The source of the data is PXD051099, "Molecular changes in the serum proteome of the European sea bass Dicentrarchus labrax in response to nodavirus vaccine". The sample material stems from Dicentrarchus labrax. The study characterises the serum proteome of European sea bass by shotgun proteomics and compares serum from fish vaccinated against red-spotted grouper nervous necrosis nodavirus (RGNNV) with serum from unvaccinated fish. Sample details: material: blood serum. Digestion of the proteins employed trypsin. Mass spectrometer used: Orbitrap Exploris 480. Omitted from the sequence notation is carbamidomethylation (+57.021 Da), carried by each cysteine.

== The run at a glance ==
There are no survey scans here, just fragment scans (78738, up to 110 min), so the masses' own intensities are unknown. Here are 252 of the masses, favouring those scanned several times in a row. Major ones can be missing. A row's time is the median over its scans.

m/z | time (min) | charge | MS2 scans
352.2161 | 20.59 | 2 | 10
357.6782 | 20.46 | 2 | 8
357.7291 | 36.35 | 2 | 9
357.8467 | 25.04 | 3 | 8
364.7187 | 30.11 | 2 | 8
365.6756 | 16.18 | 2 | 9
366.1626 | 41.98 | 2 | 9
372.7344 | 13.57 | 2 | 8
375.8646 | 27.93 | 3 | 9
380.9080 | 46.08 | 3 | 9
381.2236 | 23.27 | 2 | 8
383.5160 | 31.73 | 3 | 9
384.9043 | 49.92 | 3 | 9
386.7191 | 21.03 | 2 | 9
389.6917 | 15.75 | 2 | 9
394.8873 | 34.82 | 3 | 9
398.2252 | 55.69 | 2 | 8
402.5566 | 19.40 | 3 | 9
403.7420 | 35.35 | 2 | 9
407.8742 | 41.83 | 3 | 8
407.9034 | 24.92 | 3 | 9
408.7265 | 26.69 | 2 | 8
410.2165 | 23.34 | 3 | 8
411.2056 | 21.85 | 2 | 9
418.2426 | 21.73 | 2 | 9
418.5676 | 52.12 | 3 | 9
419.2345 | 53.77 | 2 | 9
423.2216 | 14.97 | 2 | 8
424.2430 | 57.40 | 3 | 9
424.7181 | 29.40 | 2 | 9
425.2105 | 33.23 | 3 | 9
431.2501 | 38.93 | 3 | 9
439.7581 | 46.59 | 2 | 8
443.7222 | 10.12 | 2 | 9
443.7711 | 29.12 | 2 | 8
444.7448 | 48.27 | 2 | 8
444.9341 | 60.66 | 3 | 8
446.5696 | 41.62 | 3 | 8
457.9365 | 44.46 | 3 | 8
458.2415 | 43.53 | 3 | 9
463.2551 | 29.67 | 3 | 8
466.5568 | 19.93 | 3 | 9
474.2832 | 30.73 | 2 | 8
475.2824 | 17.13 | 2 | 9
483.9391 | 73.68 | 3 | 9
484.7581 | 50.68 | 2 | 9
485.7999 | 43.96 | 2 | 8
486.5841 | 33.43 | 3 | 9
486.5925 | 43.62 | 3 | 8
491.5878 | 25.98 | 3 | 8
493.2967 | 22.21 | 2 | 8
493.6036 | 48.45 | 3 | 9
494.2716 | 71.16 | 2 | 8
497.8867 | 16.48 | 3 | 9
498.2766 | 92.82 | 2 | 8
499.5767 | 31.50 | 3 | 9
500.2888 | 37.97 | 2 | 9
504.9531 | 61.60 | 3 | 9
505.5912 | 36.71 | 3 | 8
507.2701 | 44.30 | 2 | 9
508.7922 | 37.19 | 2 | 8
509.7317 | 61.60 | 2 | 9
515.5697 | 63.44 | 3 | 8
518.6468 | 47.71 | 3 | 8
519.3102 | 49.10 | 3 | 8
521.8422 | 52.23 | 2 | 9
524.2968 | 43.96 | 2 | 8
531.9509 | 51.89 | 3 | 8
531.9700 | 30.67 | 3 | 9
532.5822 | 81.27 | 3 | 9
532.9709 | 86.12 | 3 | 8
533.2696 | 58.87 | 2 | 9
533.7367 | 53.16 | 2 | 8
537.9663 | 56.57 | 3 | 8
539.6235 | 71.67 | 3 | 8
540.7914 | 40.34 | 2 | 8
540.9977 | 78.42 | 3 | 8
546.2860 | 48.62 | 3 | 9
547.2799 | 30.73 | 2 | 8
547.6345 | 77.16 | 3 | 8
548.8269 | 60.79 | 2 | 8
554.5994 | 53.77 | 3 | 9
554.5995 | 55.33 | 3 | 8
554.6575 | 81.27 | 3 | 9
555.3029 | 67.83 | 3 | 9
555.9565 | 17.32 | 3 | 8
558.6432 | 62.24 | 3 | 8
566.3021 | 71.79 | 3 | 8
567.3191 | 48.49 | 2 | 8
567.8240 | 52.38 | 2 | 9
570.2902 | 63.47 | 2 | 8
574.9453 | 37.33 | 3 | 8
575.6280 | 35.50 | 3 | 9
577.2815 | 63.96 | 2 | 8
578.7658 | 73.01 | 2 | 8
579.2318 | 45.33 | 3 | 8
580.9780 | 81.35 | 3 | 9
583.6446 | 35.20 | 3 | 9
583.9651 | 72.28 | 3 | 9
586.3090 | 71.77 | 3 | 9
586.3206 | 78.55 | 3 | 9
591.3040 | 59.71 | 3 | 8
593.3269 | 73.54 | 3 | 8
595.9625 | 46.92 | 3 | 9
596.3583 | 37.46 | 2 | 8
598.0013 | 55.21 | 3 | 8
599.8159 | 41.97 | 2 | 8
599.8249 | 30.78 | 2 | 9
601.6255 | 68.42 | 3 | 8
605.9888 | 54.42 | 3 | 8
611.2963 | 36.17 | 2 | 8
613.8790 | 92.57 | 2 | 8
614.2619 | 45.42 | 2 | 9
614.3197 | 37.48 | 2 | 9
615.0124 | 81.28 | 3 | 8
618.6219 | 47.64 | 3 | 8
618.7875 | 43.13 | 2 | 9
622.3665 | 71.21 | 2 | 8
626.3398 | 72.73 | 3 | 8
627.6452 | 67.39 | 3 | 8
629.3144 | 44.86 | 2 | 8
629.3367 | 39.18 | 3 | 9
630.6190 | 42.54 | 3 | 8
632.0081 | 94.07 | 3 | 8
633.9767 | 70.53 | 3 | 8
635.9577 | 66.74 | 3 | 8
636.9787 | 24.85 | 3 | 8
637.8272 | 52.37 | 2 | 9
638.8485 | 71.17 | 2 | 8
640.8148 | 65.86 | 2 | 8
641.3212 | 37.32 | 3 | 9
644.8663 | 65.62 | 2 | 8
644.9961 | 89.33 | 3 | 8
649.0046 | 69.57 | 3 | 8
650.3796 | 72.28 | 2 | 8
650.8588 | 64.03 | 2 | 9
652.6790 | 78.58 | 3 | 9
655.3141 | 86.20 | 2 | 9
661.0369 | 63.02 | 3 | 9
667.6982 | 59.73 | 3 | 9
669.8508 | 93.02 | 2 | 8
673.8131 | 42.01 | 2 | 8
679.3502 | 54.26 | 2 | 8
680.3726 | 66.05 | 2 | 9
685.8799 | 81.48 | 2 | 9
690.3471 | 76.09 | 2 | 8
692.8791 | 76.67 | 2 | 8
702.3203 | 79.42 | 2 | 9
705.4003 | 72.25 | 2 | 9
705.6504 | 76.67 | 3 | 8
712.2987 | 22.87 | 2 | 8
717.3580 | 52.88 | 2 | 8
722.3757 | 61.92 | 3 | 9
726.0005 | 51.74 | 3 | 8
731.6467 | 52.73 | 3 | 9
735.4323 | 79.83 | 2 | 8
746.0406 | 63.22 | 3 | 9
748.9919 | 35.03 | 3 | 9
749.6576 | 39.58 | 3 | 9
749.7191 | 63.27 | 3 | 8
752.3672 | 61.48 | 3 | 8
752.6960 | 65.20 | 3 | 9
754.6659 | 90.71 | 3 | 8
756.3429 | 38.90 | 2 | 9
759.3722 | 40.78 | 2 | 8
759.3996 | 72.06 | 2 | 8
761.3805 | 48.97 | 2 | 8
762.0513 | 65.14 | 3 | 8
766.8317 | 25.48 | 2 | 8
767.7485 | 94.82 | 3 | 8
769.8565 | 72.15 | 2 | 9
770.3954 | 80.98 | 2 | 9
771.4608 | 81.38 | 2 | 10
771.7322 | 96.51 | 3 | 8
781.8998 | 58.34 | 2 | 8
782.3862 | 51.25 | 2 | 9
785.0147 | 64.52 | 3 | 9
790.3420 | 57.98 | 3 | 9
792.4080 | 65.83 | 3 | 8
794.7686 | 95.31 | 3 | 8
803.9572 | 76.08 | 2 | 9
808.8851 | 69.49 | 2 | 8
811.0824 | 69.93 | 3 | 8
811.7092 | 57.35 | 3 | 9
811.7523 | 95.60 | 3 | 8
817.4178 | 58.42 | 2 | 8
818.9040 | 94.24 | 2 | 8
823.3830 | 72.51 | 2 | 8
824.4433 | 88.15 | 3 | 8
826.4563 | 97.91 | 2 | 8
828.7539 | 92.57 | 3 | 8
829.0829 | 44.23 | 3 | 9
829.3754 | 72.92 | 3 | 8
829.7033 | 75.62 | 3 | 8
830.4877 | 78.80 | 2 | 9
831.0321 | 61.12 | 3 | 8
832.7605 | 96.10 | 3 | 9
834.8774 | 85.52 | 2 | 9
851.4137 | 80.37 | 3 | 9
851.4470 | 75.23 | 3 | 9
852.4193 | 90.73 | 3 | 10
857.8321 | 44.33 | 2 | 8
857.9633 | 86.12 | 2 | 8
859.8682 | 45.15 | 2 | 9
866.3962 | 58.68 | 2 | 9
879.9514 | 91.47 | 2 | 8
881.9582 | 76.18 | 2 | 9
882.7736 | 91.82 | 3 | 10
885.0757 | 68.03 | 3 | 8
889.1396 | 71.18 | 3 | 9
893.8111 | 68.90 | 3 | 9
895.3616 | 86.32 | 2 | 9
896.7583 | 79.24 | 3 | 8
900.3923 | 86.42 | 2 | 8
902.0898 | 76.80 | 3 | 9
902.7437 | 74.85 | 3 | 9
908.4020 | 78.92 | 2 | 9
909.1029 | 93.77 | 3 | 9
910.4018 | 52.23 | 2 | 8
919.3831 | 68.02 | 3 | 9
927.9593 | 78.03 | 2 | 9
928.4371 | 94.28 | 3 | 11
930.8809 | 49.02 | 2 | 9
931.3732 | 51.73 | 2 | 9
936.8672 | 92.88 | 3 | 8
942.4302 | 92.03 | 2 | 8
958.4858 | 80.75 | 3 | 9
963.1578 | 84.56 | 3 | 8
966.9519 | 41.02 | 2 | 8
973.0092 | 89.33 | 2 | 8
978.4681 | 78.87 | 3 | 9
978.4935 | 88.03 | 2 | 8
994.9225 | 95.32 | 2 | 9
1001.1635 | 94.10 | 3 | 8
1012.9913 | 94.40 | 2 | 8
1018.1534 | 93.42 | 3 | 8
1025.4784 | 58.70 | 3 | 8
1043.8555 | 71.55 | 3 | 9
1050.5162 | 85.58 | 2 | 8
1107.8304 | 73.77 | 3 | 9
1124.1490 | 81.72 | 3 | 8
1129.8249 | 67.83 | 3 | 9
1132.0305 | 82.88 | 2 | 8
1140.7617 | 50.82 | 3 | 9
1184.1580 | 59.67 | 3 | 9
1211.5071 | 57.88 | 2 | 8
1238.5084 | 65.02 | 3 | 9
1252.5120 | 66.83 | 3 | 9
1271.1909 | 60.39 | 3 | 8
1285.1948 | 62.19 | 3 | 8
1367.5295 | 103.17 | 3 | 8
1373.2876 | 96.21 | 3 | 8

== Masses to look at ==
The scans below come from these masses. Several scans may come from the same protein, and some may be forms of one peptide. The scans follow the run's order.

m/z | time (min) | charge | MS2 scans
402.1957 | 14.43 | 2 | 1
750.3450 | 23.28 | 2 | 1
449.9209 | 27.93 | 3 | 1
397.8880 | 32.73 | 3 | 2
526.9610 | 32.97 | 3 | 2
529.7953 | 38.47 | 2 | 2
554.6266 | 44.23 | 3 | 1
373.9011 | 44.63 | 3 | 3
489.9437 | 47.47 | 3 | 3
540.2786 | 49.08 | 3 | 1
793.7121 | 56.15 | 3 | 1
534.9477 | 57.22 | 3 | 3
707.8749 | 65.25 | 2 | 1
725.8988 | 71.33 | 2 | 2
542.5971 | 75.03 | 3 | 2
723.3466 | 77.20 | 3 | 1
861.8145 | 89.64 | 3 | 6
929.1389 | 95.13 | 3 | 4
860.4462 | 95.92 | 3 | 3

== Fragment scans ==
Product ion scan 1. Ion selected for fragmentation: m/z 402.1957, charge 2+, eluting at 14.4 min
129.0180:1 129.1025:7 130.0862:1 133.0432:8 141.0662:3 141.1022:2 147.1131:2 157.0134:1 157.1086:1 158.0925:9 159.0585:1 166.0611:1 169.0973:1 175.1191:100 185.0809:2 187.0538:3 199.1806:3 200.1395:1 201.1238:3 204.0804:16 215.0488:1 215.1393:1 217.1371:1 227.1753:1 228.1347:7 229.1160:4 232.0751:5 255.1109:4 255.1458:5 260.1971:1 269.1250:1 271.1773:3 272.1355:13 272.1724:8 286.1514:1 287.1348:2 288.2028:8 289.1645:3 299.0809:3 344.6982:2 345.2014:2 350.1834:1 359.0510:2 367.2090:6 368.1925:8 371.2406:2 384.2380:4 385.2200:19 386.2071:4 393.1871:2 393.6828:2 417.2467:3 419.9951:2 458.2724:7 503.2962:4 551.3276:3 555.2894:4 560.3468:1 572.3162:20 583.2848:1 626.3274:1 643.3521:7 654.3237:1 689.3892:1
Putative IDs:
* CANSVPR, probability 99%
What each peak is:
a1 133.0432
y1-H2O 157.1086
y1-NH3 158.0925
y1 175.1191
a2 204.0804
b2 232.0751
y2-NH3 255.1458
y2 272.1724
y3 371.2406
precursor-H2O^2 393.1871
precursor-NH3^2 393.6828
y4 458.2724
y5-NH3 555.2894
y5 572.3162
y6-NH3 626.3274
y6 643.3521

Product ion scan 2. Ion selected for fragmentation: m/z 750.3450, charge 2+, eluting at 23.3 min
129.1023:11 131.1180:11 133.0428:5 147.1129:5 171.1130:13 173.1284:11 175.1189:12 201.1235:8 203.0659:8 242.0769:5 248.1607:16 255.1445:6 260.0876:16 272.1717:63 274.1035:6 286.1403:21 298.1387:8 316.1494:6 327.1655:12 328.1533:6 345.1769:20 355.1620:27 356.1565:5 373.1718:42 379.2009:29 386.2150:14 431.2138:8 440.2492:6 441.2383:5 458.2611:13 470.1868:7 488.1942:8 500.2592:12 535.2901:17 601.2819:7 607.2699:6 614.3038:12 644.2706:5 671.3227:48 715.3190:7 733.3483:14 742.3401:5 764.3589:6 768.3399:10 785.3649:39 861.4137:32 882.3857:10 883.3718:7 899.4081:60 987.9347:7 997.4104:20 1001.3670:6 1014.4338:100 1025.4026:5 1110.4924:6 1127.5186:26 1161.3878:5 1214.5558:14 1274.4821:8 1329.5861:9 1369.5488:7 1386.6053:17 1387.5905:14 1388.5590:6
Putative IDs:
* IGDSLDNNGNNNPR, probability 75%
* something unlisted, probability 25%
What each peak is:
b2 171.1130
internal SL-CO 173.1284
y1 175.1189
internal SL 201.1235
internal DS 203.0659
internal GDS-H2O 242.0769
y2-NH3 255.1445
internal GDS 260.0876
y2 272.1717
b3 286.1403
internal DSL-H2O 298.1387
internal DSL 316.1494
a4 345.1769
b4-H2O 355.1620
b4 373.1718
y3 386.2150
y4 500.2592
b6 601.2819
y5 614.3038
y6 671.3227
b7 715.3190
y7-NH3 768.3399
y7 785.3649
y8-NH3 882.3857
y8 899.4081
y9-NH3 997.4104
y9 1014.4338
y10-NH3 1110.4924
y10 1127.5186
y11 1214.5558
y12 1329.5861
y13 1386.6053

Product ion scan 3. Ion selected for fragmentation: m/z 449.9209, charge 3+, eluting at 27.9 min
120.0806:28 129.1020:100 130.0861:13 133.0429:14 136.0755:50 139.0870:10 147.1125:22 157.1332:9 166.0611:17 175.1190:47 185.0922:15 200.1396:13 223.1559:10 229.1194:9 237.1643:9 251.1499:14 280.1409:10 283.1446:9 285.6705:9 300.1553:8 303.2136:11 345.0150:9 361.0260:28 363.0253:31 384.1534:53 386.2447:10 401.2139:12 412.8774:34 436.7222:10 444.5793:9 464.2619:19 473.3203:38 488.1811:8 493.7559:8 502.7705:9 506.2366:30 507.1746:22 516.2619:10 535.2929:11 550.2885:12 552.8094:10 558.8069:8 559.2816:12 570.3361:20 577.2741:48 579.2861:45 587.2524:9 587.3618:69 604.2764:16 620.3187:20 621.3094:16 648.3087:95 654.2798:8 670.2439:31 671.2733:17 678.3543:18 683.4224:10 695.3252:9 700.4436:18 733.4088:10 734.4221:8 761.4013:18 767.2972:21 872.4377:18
Putative IDs:
* RFSDAALNGIKR, probability 99%
What each peak is:
imm F 120.0806
y1 175.1190
y3-NH3^2 200.1396
y4^2 237.1643
y5-NH3^2 285.6705
y2 303.2136
y7^2 386.2447
y4 473.3203
b4 506.2366
y5-NH3 570.3361
b5 577.2741
y5 587.3618
a6 620.3187
b6 648.3087
y6-NH3 683.4224
y6 700.4436
b7 761.4013

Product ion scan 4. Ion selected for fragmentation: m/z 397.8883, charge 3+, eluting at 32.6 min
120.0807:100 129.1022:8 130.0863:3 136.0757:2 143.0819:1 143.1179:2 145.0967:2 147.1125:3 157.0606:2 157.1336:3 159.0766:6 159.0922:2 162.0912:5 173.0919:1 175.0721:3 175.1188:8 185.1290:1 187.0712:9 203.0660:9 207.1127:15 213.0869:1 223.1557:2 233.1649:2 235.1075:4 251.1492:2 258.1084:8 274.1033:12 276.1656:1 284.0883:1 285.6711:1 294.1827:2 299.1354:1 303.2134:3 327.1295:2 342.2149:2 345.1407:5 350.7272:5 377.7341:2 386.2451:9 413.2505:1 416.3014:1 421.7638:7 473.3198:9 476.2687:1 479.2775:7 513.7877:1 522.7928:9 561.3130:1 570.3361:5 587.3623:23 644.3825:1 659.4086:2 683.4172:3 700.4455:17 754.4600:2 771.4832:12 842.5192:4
Relative to scan 3, this peptide measures about 156.10 Da lighter. Recurring here: scan 3's y1, y2, y4, y5, y6 and y7^2.
Putative IDs:
* FSDAALNGIKR, probability 99%
What each peak is:
imm F 120.0807
internal AA 143.0819
internal AL-CO 157.1336
internal DA-CO 159.0766
internal SD-CO 175.0721
y1 175.1188
internal AL 185.1290
internal DA 187.0712
internal SD 203.0660
a2 207.1127
b2 235.1075
internal DAA 258.1084
internal SDA 274.1033
y5-NH3^2 285.6711
y5^2 294.1827
y2 303.2134
y6-NH3^2 342.2149
internal SDAA 345.1407
y6^2 350.7272
y7-NH3^2 377.7341
y7^2 386.2451
y8-NH3^2 413.2505
y3 416.3014
y8^2 421.7638
y4 473.3198
y9^2 479.2775
y10-H2O^2 513.7877
y10^2 522.7928
y5-NH3 570.3361
y5 587.3623
y6-NH3 683.4172
y6 700.4455
y7-NH3 754.4600
y7 771.4832
y8 842.5192

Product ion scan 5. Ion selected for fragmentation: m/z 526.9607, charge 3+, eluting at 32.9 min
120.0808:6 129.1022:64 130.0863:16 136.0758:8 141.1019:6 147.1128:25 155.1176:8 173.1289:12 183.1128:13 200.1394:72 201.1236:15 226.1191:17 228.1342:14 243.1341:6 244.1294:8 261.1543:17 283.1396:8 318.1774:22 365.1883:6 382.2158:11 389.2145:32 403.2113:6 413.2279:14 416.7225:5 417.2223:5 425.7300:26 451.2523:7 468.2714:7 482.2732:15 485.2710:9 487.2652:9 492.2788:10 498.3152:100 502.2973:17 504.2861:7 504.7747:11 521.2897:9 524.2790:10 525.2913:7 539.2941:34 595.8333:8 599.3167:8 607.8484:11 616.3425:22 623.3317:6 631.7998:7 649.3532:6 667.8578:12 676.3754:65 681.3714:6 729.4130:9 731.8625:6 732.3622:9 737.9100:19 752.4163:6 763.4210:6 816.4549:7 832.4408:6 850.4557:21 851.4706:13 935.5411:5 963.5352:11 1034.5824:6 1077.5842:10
Putative IDs:
* NLHRLESLNLAGNK, probability 99%
What each peak is:
y1-H2O 129.1022
y1-NH3 130.0863
y1 147.1128
internal SL-CO 173.1289
internal SL-H2O 183.1128
a2 200.1394
internal SL 201.1236
b2 228.1342
internal LE 243.1341
y2-NH3 244.1294
y2 261.1543
y3 318.1774
b3 365.1883
b6^2 382.2158
y4 389.2145
b7-H2O^2 416.7225
b7-NH3^2 417.2223
b7^2 425.7300
y12^3 451.2523
b8^2 482.2732
y5-NH3 485.2710
y5 502.2973
b4 521.2897
b9^2 539.2941
b10^2 595.8333
y6-NH3 599.3167
y11^2 607.8484
y6 616.3425
y12-NH3^2 667.8578
y12^2 676.3754
b6 763.4210
y8 816.4549
b7-H2O 832.4408
b7 850.4557
a8 935.5411
b8 963.5352
b9 1077.5842

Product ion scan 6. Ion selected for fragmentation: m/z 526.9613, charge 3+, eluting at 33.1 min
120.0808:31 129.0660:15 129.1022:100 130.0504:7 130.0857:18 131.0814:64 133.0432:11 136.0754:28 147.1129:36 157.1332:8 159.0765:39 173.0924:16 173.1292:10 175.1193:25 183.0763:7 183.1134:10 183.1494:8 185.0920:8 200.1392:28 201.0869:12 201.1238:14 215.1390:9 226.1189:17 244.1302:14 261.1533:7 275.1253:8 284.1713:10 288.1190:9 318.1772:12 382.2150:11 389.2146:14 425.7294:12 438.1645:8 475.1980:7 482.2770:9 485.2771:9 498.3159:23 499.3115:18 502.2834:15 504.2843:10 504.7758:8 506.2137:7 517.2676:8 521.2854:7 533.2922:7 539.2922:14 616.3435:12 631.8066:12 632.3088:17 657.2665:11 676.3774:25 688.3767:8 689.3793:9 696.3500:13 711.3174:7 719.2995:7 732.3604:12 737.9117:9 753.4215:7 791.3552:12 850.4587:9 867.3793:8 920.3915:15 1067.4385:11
The same precursor as scan 5 and at about the same time. The peaks in common include scan 5's b8^2, b9^2, y1, y2, y3, y4, y6 and y12^2.
Putative IDs:
* NLHRLESLNLAGNK, probability 99%
What each peak is:
y1-H2O 129.1022
y1-NH3 130.0857
y2^2 131.0814
y1 147.1129
a2 200.1392
y2-NH3 244.1302
y2 261.1533
y3 318.1772
b6^2 382.2150
y4 389.2146
b7^2 425.7294
b8^2 482.2770
y5-NH3 485.2771
b9^2 539.2922
y6 616.3435
y12^2 676.3774
b7 850.4587

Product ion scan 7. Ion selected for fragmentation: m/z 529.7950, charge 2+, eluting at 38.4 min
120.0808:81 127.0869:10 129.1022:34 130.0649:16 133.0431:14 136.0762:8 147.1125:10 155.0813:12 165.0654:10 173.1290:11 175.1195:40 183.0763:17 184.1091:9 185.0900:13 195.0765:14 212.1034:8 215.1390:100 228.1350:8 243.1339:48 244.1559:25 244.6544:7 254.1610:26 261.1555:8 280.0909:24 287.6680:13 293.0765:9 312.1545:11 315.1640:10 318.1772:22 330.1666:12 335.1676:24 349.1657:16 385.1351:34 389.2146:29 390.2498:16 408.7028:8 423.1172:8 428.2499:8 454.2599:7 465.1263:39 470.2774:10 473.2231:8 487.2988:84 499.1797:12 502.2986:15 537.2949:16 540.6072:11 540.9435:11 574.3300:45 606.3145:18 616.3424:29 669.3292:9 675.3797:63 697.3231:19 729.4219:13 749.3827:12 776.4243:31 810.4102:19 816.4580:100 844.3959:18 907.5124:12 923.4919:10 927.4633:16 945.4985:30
Compared with scan 5, the neutral mass is about 520.28 Da lighter. The peaks in common include that scan's y1, y2, y3, y4, y5, y6 and y8. Shifted by that mass: that scan's b6 to 243.1339 (b2 here), b7 to 330.1666 (b3 here).
Putative IDs:
* LESLNLAGNK, probability 99%
What each peak is:
y1-H2O 129.1022
y1 147.1125
a2 215.1390
b2 243.1339
y2 261.1555
b3-H2O 312.1545
internal SLN 315.1640
y3 318.1772
b3 330.1666
y4 389.2146
internal SLNL 428.2499
y5 502.2986
y6 616.3424
y7 729.4219
y8 816.4580
y9 945.4985

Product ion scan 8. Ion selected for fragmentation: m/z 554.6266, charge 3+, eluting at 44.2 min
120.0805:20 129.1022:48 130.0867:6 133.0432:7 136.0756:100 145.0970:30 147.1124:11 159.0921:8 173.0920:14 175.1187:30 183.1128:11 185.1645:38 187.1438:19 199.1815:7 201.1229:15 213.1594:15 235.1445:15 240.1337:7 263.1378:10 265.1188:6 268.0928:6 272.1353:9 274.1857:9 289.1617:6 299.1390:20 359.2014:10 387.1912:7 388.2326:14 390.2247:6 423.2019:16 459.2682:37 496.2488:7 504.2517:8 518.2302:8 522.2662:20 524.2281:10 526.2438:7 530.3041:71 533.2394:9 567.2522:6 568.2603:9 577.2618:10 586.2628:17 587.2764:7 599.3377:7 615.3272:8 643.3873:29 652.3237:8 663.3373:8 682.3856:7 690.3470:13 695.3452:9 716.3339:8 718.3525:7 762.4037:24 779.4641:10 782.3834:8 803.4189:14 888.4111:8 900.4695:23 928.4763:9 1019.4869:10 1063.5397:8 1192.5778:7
Putative IDs:
* VLEKEYPCLAAVNR, probability 99%
What each peak is:
imm C(cam) 133.0432
imm Y 136.0756
y1 175.1187
a2 185.1645
b2 213.1594
y2-NH3 272.1353
y2 289.1617
y3 388.2326
y4 459.2682
y5 530.3041
b5 599.3377
y6 643.3873
y11-NH3^2 652.3237
b6 762.4037
y7 803.4189
y8 900.4695
b8 1019.4869
y9 1063.5397
y10 1192.5778

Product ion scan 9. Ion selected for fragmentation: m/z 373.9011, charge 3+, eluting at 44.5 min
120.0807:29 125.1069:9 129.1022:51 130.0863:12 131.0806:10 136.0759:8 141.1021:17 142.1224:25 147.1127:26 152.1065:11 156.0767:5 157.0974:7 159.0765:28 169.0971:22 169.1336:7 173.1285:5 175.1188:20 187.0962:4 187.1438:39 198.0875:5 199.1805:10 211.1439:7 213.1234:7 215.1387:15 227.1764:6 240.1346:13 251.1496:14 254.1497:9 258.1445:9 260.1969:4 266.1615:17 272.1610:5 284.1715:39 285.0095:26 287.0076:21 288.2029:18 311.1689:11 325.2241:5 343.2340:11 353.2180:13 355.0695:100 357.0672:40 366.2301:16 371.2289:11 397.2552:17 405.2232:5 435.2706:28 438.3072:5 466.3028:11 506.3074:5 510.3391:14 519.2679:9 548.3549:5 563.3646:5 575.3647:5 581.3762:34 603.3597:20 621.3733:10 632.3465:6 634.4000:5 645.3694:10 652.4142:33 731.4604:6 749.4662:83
Putative IDs:
* LTGVPAALLHK, probability 99%
What each peak is:
y1-H2O 129.1022
y1-NH3 130.0863
y1 147.1127
a2 187.1438
b2 215.1387
internal PAA 240.1346
b3-H2O 254.1497
internal TGV 258.1445
y2-H2O 266.1615
b3 272.1610
y2 284.1715
a4 343.2340
b4-H2O 353.2180
b4 371.2289
y3 397.2552
internal ALLH 435.2706
internal PAALL 466.3028
y4 510.3391
y5 581.3762
internal PAALLH 603.3597
y6 652.4142
y7 749.4662

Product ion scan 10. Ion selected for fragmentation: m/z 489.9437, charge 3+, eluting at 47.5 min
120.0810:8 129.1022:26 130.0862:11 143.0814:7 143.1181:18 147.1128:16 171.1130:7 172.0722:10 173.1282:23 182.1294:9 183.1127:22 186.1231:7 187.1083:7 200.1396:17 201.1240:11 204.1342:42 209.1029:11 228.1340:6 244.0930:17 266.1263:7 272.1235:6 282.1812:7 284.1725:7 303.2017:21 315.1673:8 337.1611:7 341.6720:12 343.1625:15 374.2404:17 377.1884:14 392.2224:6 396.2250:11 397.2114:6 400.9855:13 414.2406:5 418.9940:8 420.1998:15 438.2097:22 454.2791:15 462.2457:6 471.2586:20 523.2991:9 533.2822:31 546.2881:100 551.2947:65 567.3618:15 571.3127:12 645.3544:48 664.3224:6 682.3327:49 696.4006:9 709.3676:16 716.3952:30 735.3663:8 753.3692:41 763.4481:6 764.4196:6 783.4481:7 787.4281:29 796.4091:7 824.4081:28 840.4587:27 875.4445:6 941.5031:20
Putative IDs:
* QVVSLTGSELGLHK, probability 99%
What each peak is:
y1-H2O 129.1022
y1-NH3 130.0862
y1 147.1128
a2 200.1396
b2 228.1340
y2 284.1725
y7^2 392.2224
b4-H2O 396.2250
b4-NH3 397.2114
b4 414.2406
y4 454.2791
y9-H2O^2 462.2457
y9^2 471.2586
y5 567.3618
y11^2 571.3127
y6 696.4006
y7 783.4481
y8 840.4587
y9 941.5031
Likely interfering peptide: AHGATIMAAVGDAVGK [z=3] - y2 204.1342, b2 209.1029, b3 266.1263, y3 303.2017, b4 337.1611, y4 374.2404, b5 438.2097, y6 546.2881, b6 551.2947, y7 645.3544, b7 682.3327, y8 716.3952, b8 753.3692, y9 787.4281, b9 824.4081

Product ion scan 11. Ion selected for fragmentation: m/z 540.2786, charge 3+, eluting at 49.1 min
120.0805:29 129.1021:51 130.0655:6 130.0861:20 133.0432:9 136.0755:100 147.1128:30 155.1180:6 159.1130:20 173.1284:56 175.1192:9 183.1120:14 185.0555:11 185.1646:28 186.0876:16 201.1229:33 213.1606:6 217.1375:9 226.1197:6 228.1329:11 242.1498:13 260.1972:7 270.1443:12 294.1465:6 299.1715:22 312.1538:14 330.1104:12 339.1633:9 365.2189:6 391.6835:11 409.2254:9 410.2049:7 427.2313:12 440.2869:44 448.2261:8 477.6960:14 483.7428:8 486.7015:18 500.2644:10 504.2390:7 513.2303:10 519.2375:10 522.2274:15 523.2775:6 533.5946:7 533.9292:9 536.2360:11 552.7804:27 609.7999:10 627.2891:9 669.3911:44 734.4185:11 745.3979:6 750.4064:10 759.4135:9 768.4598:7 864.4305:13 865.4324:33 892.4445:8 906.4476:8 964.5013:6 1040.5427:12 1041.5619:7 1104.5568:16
Putative IDs:
* LSSLNPTM[+15.9949]FTHNLK, probability 99%
What each peak is:
imm F 120.0805
y1-H2O 129.1021
y1-NH3 130.0861
y1 147.1128
a2 173.1284
b2-H2O 183.1120
b2 201.1229
y2 260.1972
b3-H2O 270.1443
y9^2 552.7804
y10^2 609.7999
y6 759.4135
y7 906.4476
y9 1104.5568

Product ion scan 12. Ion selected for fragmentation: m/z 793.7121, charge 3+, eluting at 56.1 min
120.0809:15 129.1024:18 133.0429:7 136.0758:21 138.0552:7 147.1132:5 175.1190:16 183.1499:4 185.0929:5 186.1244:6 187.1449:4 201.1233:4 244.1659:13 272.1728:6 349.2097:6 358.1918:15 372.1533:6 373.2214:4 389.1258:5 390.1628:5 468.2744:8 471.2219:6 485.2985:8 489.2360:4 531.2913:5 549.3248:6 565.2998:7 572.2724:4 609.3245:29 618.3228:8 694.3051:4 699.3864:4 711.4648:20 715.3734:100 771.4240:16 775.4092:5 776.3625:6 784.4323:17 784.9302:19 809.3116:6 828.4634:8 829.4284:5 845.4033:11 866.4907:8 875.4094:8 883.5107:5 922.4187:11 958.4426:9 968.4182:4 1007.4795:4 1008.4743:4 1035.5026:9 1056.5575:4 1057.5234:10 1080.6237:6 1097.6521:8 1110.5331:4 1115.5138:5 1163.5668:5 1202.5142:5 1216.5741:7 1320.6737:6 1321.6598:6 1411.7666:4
Putative IDs:
* GKSEYEDILQCNNLPSSATPR, probability 99%
What each peak is:
imm C(cam) 133.0429
imm Y 136.0758
y1 175.1190
b2 186.1244
y2 272.1728
y7^2 358.1918
y3 373.2214
internal CNN 389.1258
y5 531.2913
y6 618.3228
b6 694.3051
y7 715.3734
y8 828.4634
b8 922.4187
b9 1035.5026
y10 1056.5575
b10 1163.5668
y11 1216.5741
Likely interfering peptide: TSNSVTIGDLLPGRR [z=2] - b4 390.1628, y4 485.2985, b5 489.2360, y6 711.4648, b9 875.4094, y8 883.5107, y10 1097.6521, b14 1411.7666

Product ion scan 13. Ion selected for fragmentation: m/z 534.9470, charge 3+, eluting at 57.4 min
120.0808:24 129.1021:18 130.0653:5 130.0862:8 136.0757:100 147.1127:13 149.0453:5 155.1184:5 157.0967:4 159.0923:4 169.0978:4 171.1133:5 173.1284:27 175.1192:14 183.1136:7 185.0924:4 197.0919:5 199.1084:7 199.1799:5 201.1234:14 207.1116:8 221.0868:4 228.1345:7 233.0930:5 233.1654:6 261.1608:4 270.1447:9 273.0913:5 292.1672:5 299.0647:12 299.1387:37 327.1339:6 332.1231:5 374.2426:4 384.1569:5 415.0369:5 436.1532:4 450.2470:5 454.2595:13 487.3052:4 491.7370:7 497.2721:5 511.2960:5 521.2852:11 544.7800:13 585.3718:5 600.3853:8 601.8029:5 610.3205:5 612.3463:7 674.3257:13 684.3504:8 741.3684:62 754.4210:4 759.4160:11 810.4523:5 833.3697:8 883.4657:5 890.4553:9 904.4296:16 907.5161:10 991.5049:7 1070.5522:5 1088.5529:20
Against scan 11, this peptide measures about 15.99 Da lighter. Shared peaks include scan 11's b2, y1 and y6. Moved by the same mass, divided by the ion's charge: scan 11's y7 to 890.4553, y9 to 1088.5529, y9^2 to 544.7800, y10^2 to 601.8029.
Putative IDs:
* LSSLNPTMFTHNLK, probability 99%
What each peak is:
imm F 120.0808
y1-H2O 129.1021
y1-NH3 130.0862
y1 147.1127
a2 173.1284
b2-H2O 183.1136
b2 201.1234
b3-H2O 270.1447
y3 374.2426
b5-H2O 497.2721
y4 511.2960
y9^2 544.7800
y10^2 601.8029
y6 759.4160
y7 890.4553
b9 991.5049
y9-H2O 1070.5522
y9 1088.5529

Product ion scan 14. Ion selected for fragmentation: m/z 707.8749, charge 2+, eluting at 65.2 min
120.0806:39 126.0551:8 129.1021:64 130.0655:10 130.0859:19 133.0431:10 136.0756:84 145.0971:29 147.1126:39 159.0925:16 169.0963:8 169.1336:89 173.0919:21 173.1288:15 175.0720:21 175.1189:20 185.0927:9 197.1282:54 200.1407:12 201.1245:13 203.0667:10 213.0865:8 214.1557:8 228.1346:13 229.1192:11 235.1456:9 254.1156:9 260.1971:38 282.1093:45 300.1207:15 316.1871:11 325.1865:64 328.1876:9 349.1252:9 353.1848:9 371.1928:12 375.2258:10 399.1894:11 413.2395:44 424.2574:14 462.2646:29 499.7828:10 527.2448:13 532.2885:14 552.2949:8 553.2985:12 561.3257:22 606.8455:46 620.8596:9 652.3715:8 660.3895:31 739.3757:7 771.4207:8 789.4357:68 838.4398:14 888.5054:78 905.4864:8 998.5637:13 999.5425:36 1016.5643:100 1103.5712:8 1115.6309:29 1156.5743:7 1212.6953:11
Putative IDs:
* DSPVQVEVVSDLK, probability 99%
What each peak is:
y1-H2O 129.1021
y1-NH3 130.0859
y1 147.1126
internal PV-CO 169.1336
a2 175.0720
internal SP 185.0927
internal PV 197.1282
internal VQ-CO 200.1407
internal VE-CO 201.1245
b2 203.0667
internal VQ 228.1346
internal VE 229.1192
y2 260.1971
b3-H2O 282.1093
b3 300.1207
internal PVQ 325.1865
internal VEV 328.1876
a4 371.1928
y3 375.2258
b4 399.1894
internal PVQV 424.2574
y4 462.2646
y9-H2O^2 499.7828
b5 527.2448
internal PVQVE 553.2985
y5 561.3257
y11^2 606.8455
internal PVQVEV 652.3715
y6 660.3895
y7-H2O 771.4207
y7 789.4357
y8 888.5054
y9-H2O 998.5637
y9-NH3 999.5425
y9 1016.5643
y10 1115.6309
y11 1212.6953

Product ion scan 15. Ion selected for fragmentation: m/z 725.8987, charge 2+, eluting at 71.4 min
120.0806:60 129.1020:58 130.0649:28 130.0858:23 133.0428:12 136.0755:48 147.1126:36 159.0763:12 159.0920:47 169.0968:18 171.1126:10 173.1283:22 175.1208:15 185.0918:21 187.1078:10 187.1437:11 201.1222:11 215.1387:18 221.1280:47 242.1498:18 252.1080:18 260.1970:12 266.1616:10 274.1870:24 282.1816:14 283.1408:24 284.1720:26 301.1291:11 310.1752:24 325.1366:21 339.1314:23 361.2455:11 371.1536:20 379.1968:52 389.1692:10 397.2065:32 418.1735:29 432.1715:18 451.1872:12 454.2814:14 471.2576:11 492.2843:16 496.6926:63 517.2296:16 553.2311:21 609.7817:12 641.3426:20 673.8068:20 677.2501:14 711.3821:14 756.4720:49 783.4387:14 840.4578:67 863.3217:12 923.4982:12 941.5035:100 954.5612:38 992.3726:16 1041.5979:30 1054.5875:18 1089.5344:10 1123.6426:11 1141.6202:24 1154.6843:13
Compared with scan 10, the neutral mass is about 17.03 Da lighter. Recurring here: scan 10's y1, y2, y4, y7, y8, y9 and y9^2. Shifted by that mass: scan 10's b4 to 397.2065.
Putative IDs:
* [-17.0265]-QVVSLTGSELGLHK, probability 99%
What each peak is:
y1-H2O 129.1020
y1-NH3 130.0858
y1 147.1126
y2-H2O 266.1616
a3 282.1816
y2 284.1720
b3 310.1752
b4-H2O 379.1968
b4 397.2065
y4 454.2814
y9^2 471.2576
b5-H2O 492.2843
y7 783.4387
y8 840.4578
y9-H2O 923.4982
y9 941.5035
y10 1054.5875
y11 1141.6202

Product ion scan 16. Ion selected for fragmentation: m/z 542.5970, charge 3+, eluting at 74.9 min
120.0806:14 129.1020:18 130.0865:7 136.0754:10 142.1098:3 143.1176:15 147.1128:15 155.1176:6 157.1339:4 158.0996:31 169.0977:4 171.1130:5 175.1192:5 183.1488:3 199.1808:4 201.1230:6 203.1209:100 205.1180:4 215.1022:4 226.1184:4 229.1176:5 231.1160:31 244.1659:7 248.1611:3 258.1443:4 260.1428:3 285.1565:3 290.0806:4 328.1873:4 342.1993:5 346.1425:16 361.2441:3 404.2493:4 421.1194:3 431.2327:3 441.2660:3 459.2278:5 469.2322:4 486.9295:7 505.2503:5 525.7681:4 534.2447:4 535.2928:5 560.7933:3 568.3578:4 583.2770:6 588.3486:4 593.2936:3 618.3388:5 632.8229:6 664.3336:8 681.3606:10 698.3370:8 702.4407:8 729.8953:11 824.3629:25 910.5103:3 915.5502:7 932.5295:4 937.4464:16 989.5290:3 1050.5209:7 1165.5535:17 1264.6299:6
Putative IDs:
* MVMVDLLCEMKEK, probability 99%
What each peak is:
y1-H2O 129.1020
y1-NH3 130.0865
y1 147.1128
internal DL-CO 201.1230
a2 203.1209
internal VD 215.1022
internal DL 229.1176
b2 231.1160
y2-H2O 258.1443
internal MK 260.1428
internal CE 290.0806
internal VDL 328.1873
internal DLL 342.1993
internal MVD 346.1425
y3 404.2493
internal CEM 421.1194
internal MVDL 459.2278
y7^2 469.2322
y8^2 525.7681
y4 535.2928
y9^2 583.2770
y10^2 632.8229
y5 664.3336
y11^2 698.3370
y6 824.3629
y7 937.4464
y8 1050.5209
y9 1165.5535
y10 1264.6299

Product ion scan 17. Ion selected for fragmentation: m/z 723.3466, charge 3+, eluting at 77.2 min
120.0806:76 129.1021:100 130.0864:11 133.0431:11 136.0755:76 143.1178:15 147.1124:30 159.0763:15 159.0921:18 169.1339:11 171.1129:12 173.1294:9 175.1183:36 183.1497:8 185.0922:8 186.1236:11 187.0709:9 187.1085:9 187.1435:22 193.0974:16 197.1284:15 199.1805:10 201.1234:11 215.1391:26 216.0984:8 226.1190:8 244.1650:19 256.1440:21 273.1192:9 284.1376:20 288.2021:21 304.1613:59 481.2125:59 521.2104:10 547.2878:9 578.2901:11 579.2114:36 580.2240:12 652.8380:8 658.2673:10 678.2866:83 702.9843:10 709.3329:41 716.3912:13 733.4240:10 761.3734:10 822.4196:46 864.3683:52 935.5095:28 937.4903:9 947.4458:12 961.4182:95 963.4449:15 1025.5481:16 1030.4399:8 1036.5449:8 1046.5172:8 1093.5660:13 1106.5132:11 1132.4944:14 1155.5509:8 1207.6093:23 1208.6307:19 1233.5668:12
Putative IDs:
* KSSFQMILTGNPWVCDER, probability 99%
What each peak is:
imm F 120.0806
imm C(cam) 133.0431
internal TG 159.0763
imm W 159.0921
y1 175.1183
internal LT-CO 187.1435
internal LT-H2O 197.1284
internal LT 215.1391
internal PW-CO 256.1440
internal TGN 273.1192
internal PW 284.1376
y2 304.1613
y7^2 481.2125
b10^2 547.2878
b5 578.2901
y4 579.2114
b12^2 652.8380
internal PWVCD 658.2673
y5 678.2866
b6 709.3329
b7 822.4196
y6 864.3683
b8 935.5095
y7 961.4182
b9 1036.5449
b10 1093.5660
y9 1132.4944
b11 1207.6093

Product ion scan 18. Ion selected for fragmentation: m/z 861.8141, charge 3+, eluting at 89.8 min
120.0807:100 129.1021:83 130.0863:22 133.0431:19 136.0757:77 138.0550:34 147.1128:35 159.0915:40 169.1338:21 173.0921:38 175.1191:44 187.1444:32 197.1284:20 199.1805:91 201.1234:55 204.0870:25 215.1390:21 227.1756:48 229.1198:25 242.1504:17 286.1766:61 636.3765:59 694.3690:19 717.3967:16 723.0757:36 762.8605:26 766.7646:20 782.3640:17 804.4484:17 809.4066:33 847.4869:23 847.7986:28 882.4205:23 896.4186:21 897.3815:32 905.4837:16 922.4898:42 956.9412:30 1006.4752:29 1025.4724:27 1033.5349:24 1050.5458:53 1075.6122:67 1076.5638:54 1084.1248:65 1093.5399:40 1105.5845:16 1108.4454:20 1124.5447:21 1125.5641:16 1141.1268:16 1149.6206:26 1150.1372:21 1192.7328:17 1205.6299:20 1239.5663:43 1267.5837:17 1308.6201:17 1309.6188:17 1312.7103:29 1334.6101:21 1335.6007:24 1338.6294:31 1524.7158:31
Putative IDs: no reliable match

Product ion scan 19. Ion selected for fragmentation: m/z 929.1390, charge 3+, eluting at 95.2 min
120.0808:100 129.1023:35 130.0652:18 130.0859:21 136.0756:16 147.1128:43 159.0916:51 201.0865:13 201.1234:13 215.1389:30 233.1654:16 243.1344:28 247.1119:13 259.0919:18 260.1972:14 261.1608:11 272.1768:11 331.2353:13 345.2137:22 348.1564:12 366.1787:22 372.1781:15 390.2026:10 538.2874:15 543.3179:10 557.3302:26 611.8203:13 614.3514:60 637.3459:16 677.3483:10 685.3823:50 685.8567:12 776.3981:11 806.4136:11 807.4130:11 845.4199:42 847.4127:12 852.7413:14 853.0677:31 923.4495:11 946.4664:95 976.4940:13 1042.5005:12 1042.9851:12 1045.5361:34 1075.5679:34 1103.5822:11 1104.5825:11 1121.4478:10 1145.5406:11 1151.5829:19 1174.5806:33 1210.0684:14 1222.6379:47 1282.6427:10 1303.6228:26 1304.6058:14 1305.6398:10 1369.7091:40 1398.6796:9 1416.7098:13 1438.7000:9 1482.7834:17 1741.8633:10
Putative IDs:
* WLTVHPQNVFFLEEVTCAGPEALK, probability 99%
What each peak is:
imm F 120.0808
y1-H2O 129.1023
y1-NH3 130.0859
y1 147.1128
imm W 159.0916
internal EA 201.0865
internal TV 201.1234
internal LT 215.1389
internal FL-CO 233.1654
internal LE 243.1344
internal EE 259.0919
y2 260.1972
internal FL 261.1608
a2 272.1768
y3 331.2353
internal LEE 372.1781
internal FLE 390.2026
b9^2 538.2874
y5 557.3302
b10^2 611.8203
y6 614.3514
b5 637.3459
y7 685.3823
b13^2 806.4136
y8 845.4199
y15-NH3^2 847.4127
y9 946.4664
b8 976.4940
b17-NH3^2 1042.5005
y10 1045.5361
b9 1075.5679
y11 1174.5806
b10 1222.6379
y12 1303.6228
b11 1369.7091
y13 1416.7098
b12 1482.7834

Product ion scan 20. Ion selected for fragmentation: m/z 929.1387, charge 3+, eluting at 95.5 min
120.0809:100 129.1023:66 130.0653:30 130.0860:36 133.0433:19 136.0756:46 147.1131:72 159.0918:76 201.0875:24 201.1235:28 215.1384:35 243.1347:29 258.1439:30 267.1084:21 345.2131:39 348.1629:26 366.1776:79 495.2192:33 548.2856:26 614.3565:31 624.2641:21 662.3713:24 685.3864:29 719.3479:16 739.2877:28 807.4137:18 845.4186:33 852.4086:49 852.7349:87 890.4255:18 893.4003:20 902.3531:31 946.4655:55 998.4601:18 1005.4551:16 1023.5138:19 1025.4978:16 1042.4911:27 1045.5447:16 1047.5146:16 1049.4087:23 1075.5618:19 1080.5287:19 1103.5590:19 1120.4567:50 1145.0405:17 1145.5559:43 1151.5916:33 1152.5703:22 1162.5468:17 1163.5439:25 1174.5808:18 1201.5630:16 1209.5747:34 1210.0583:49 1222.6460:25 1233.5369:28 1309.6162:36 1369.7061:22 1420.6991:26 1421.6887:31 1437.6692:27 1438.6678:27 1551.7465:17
The same precursor as scan 19 and at about the same time. The peaks in common include that scan's b11, y1, y6, y7, y8, y9, y10 and y11.
Putative IDs:
* WLTVHPQNVFFLEEVTCAGPEALK, probability 90%
What each peak is:
imm F 120.0809
y1-H2O 129.1023
y1-NH3 130.0860
imm C(cam) 133.0433
y1 147.1131
imm W 159.0918
y6 614.3565
y7 685.3864
y8 845.4186
y9 946.4655
b17-NH3^2 1042.4911
y10 1045.5447
b9 1075.5618
y11 1174.5808
b10 1222.6460
b11 1369.7061
Likely interfering peptide: DLHEEDYFALIQFDDRIDSWQK [z=3] - b3 366.1776, b4 495.2192, y4 548.2856, b5 624.2641, b6 739.2877, b7 902.3531, b9 1120.4567, y9 1162.5468, b10 1233.5369, y10 1309.6162, y11 1437.6692

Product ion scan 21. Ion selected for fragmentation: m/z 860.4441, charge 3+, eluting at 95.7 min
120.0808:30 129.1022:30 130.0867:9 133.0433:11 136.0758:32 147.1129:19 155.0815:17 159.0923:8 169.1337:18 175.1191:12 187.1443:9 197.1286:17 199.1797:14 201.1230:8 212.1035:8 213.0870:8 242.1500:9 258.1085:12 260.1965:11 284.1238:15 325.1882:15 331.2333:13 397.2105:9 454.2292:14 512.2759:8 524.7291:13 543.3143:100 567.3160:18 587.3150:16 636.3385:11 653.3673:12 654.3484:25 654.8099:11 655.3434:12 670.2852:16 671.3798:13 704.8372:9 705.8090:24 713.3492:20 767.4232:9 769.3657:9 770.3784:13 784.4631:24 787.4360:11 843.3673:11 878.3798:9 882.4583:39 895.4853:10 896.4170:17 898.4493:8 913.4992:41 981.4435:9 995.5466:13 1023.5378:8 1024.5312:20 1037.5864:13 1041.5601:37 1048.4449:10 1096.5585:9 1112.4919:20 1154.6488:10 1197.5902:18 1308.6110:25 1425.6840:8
Putative IDs:
* LPNLESLDLSDNNLQELQPDALK, probability 98%
What each peak is:
y1-H2O 129.1022
y1-NH3 130.0867
y1 147.1129
internal SL 201.1230
internal PN 212.1035
internal PD 213.0870
internal LQ 242.1500
internal QE 258.1085
y2 260.1965
internal PDA 284.1238
b3 325.1882
y3 331.2333
internal PDAL 397.2105
internal PNLE 454.2292
y9-H2O^2 512.2759
y5 543.3143
b5 567.3160
b6-H2O 636.3385
y6-H2O 653.3673
b6 654.3484
y6 671.3798
b7 767.4232
y7 784.4631
b8 882.4583
y8-H2O 895.4853
y16-NH3^2 898.4493
y8 913.4992
b9 995.5466
y9-H2O 1023.5378
y9-NH3 1024.5312
y9 1041.5601
y10 1154.6488
b11 1197.5902
b13 1425.6840

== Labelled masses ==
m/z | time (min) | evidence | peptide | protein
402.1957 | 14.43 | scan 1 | CANSVPR | Zgc:152830 (A0A8C4IL49)
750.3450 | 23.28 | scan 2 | IGDSLDNNGNNNPR (uncertain) | -
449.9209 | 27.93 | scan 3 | RFSDAALNGIKR | Zgc:152830 (A0A8C4IL49)
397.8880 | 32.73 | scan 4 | FSDAALNGIKR | Zgc:152830 (A0A8C4IL49)
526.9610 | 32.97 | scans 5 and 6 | NLHRLESLNLAGNK | LRRCT domain-containing protein (A0A8P4KNU1)
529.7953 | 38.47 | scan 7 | LESLNLAGNK | LRRCT domain-containing protein (A0A8P4KNU1)
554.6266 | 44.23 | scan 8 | VLEKEYPCLAAVNR | Zgc:152830 (A0A8C4IL49)
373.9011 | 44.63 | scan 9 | LTGVPAALLHK | LRRCT domain-containing protein (A0A8P4KNU1)
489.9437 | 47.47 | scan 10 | QVVSLTGSELGLHK | LRRCT domain-containing protein (A0A8P4KNU1)
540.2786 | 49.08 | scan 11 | LSSLNPTM[+15.9949]FTHNLK | LRRCT domain-containing protein (A0A8P4KNU1)
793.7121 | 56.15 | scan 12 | GKSEYEDILQCNNLPSSATPR | Zgc:152830 (A0A8C4IL49)
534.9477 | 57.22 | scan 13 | LSSLNPTMFTHNLK | LRRCT domain-containing protein (A0A8P4KNU1)
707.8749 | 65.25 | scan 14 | DSPVQVEVVSDLK | Zgc:152830 (A0A8C4IL49)
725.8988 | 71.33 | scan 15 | [-17.0265]-QVVSLTGSELGLHK | LRRCT domain-containing protein (A0A8P4KNU1)
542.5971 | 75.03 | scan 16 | MVMVDLLCEMKEK | Zgc:152830 (A0A8C4IL49)
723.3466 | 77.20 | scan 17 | KSSFQMILTGNPWVCDER | LRRCT domain-containing protein (A0A8P4KNU1)
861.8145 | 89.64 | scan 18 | unlabelled | -
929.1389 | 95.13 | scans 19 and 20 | WLTVHPQNVFFLEEVTCAGPEALK | LRRCT domain-containing protein (A0A8P4KNU1)
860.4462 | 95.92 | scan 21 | LPNLESLDLSDNNLQELQPDALK | LRRCT domain-containing protein (A0A8P4KNU1)

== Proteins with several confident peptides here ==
- Scans 1, 3, 4, 8, 12, 14 and 16: 7 peptides of Zgc:152830 (zgc:152830, A0A8C4IL49). These scans cover residues 87-98, 206-239, 352-364 and 435-455 of its 517 residues.
- Scans 5, 6, 7, 9, 10, 11, 13, 15, 17, 19, 20 and 21: 8 peptides of LRRCT domain-containing protein (LOC127367923, A0A8P4KNU1). These scans cover residues 164-225, 272-289, 296-319 and 322-335 of its 339 residues.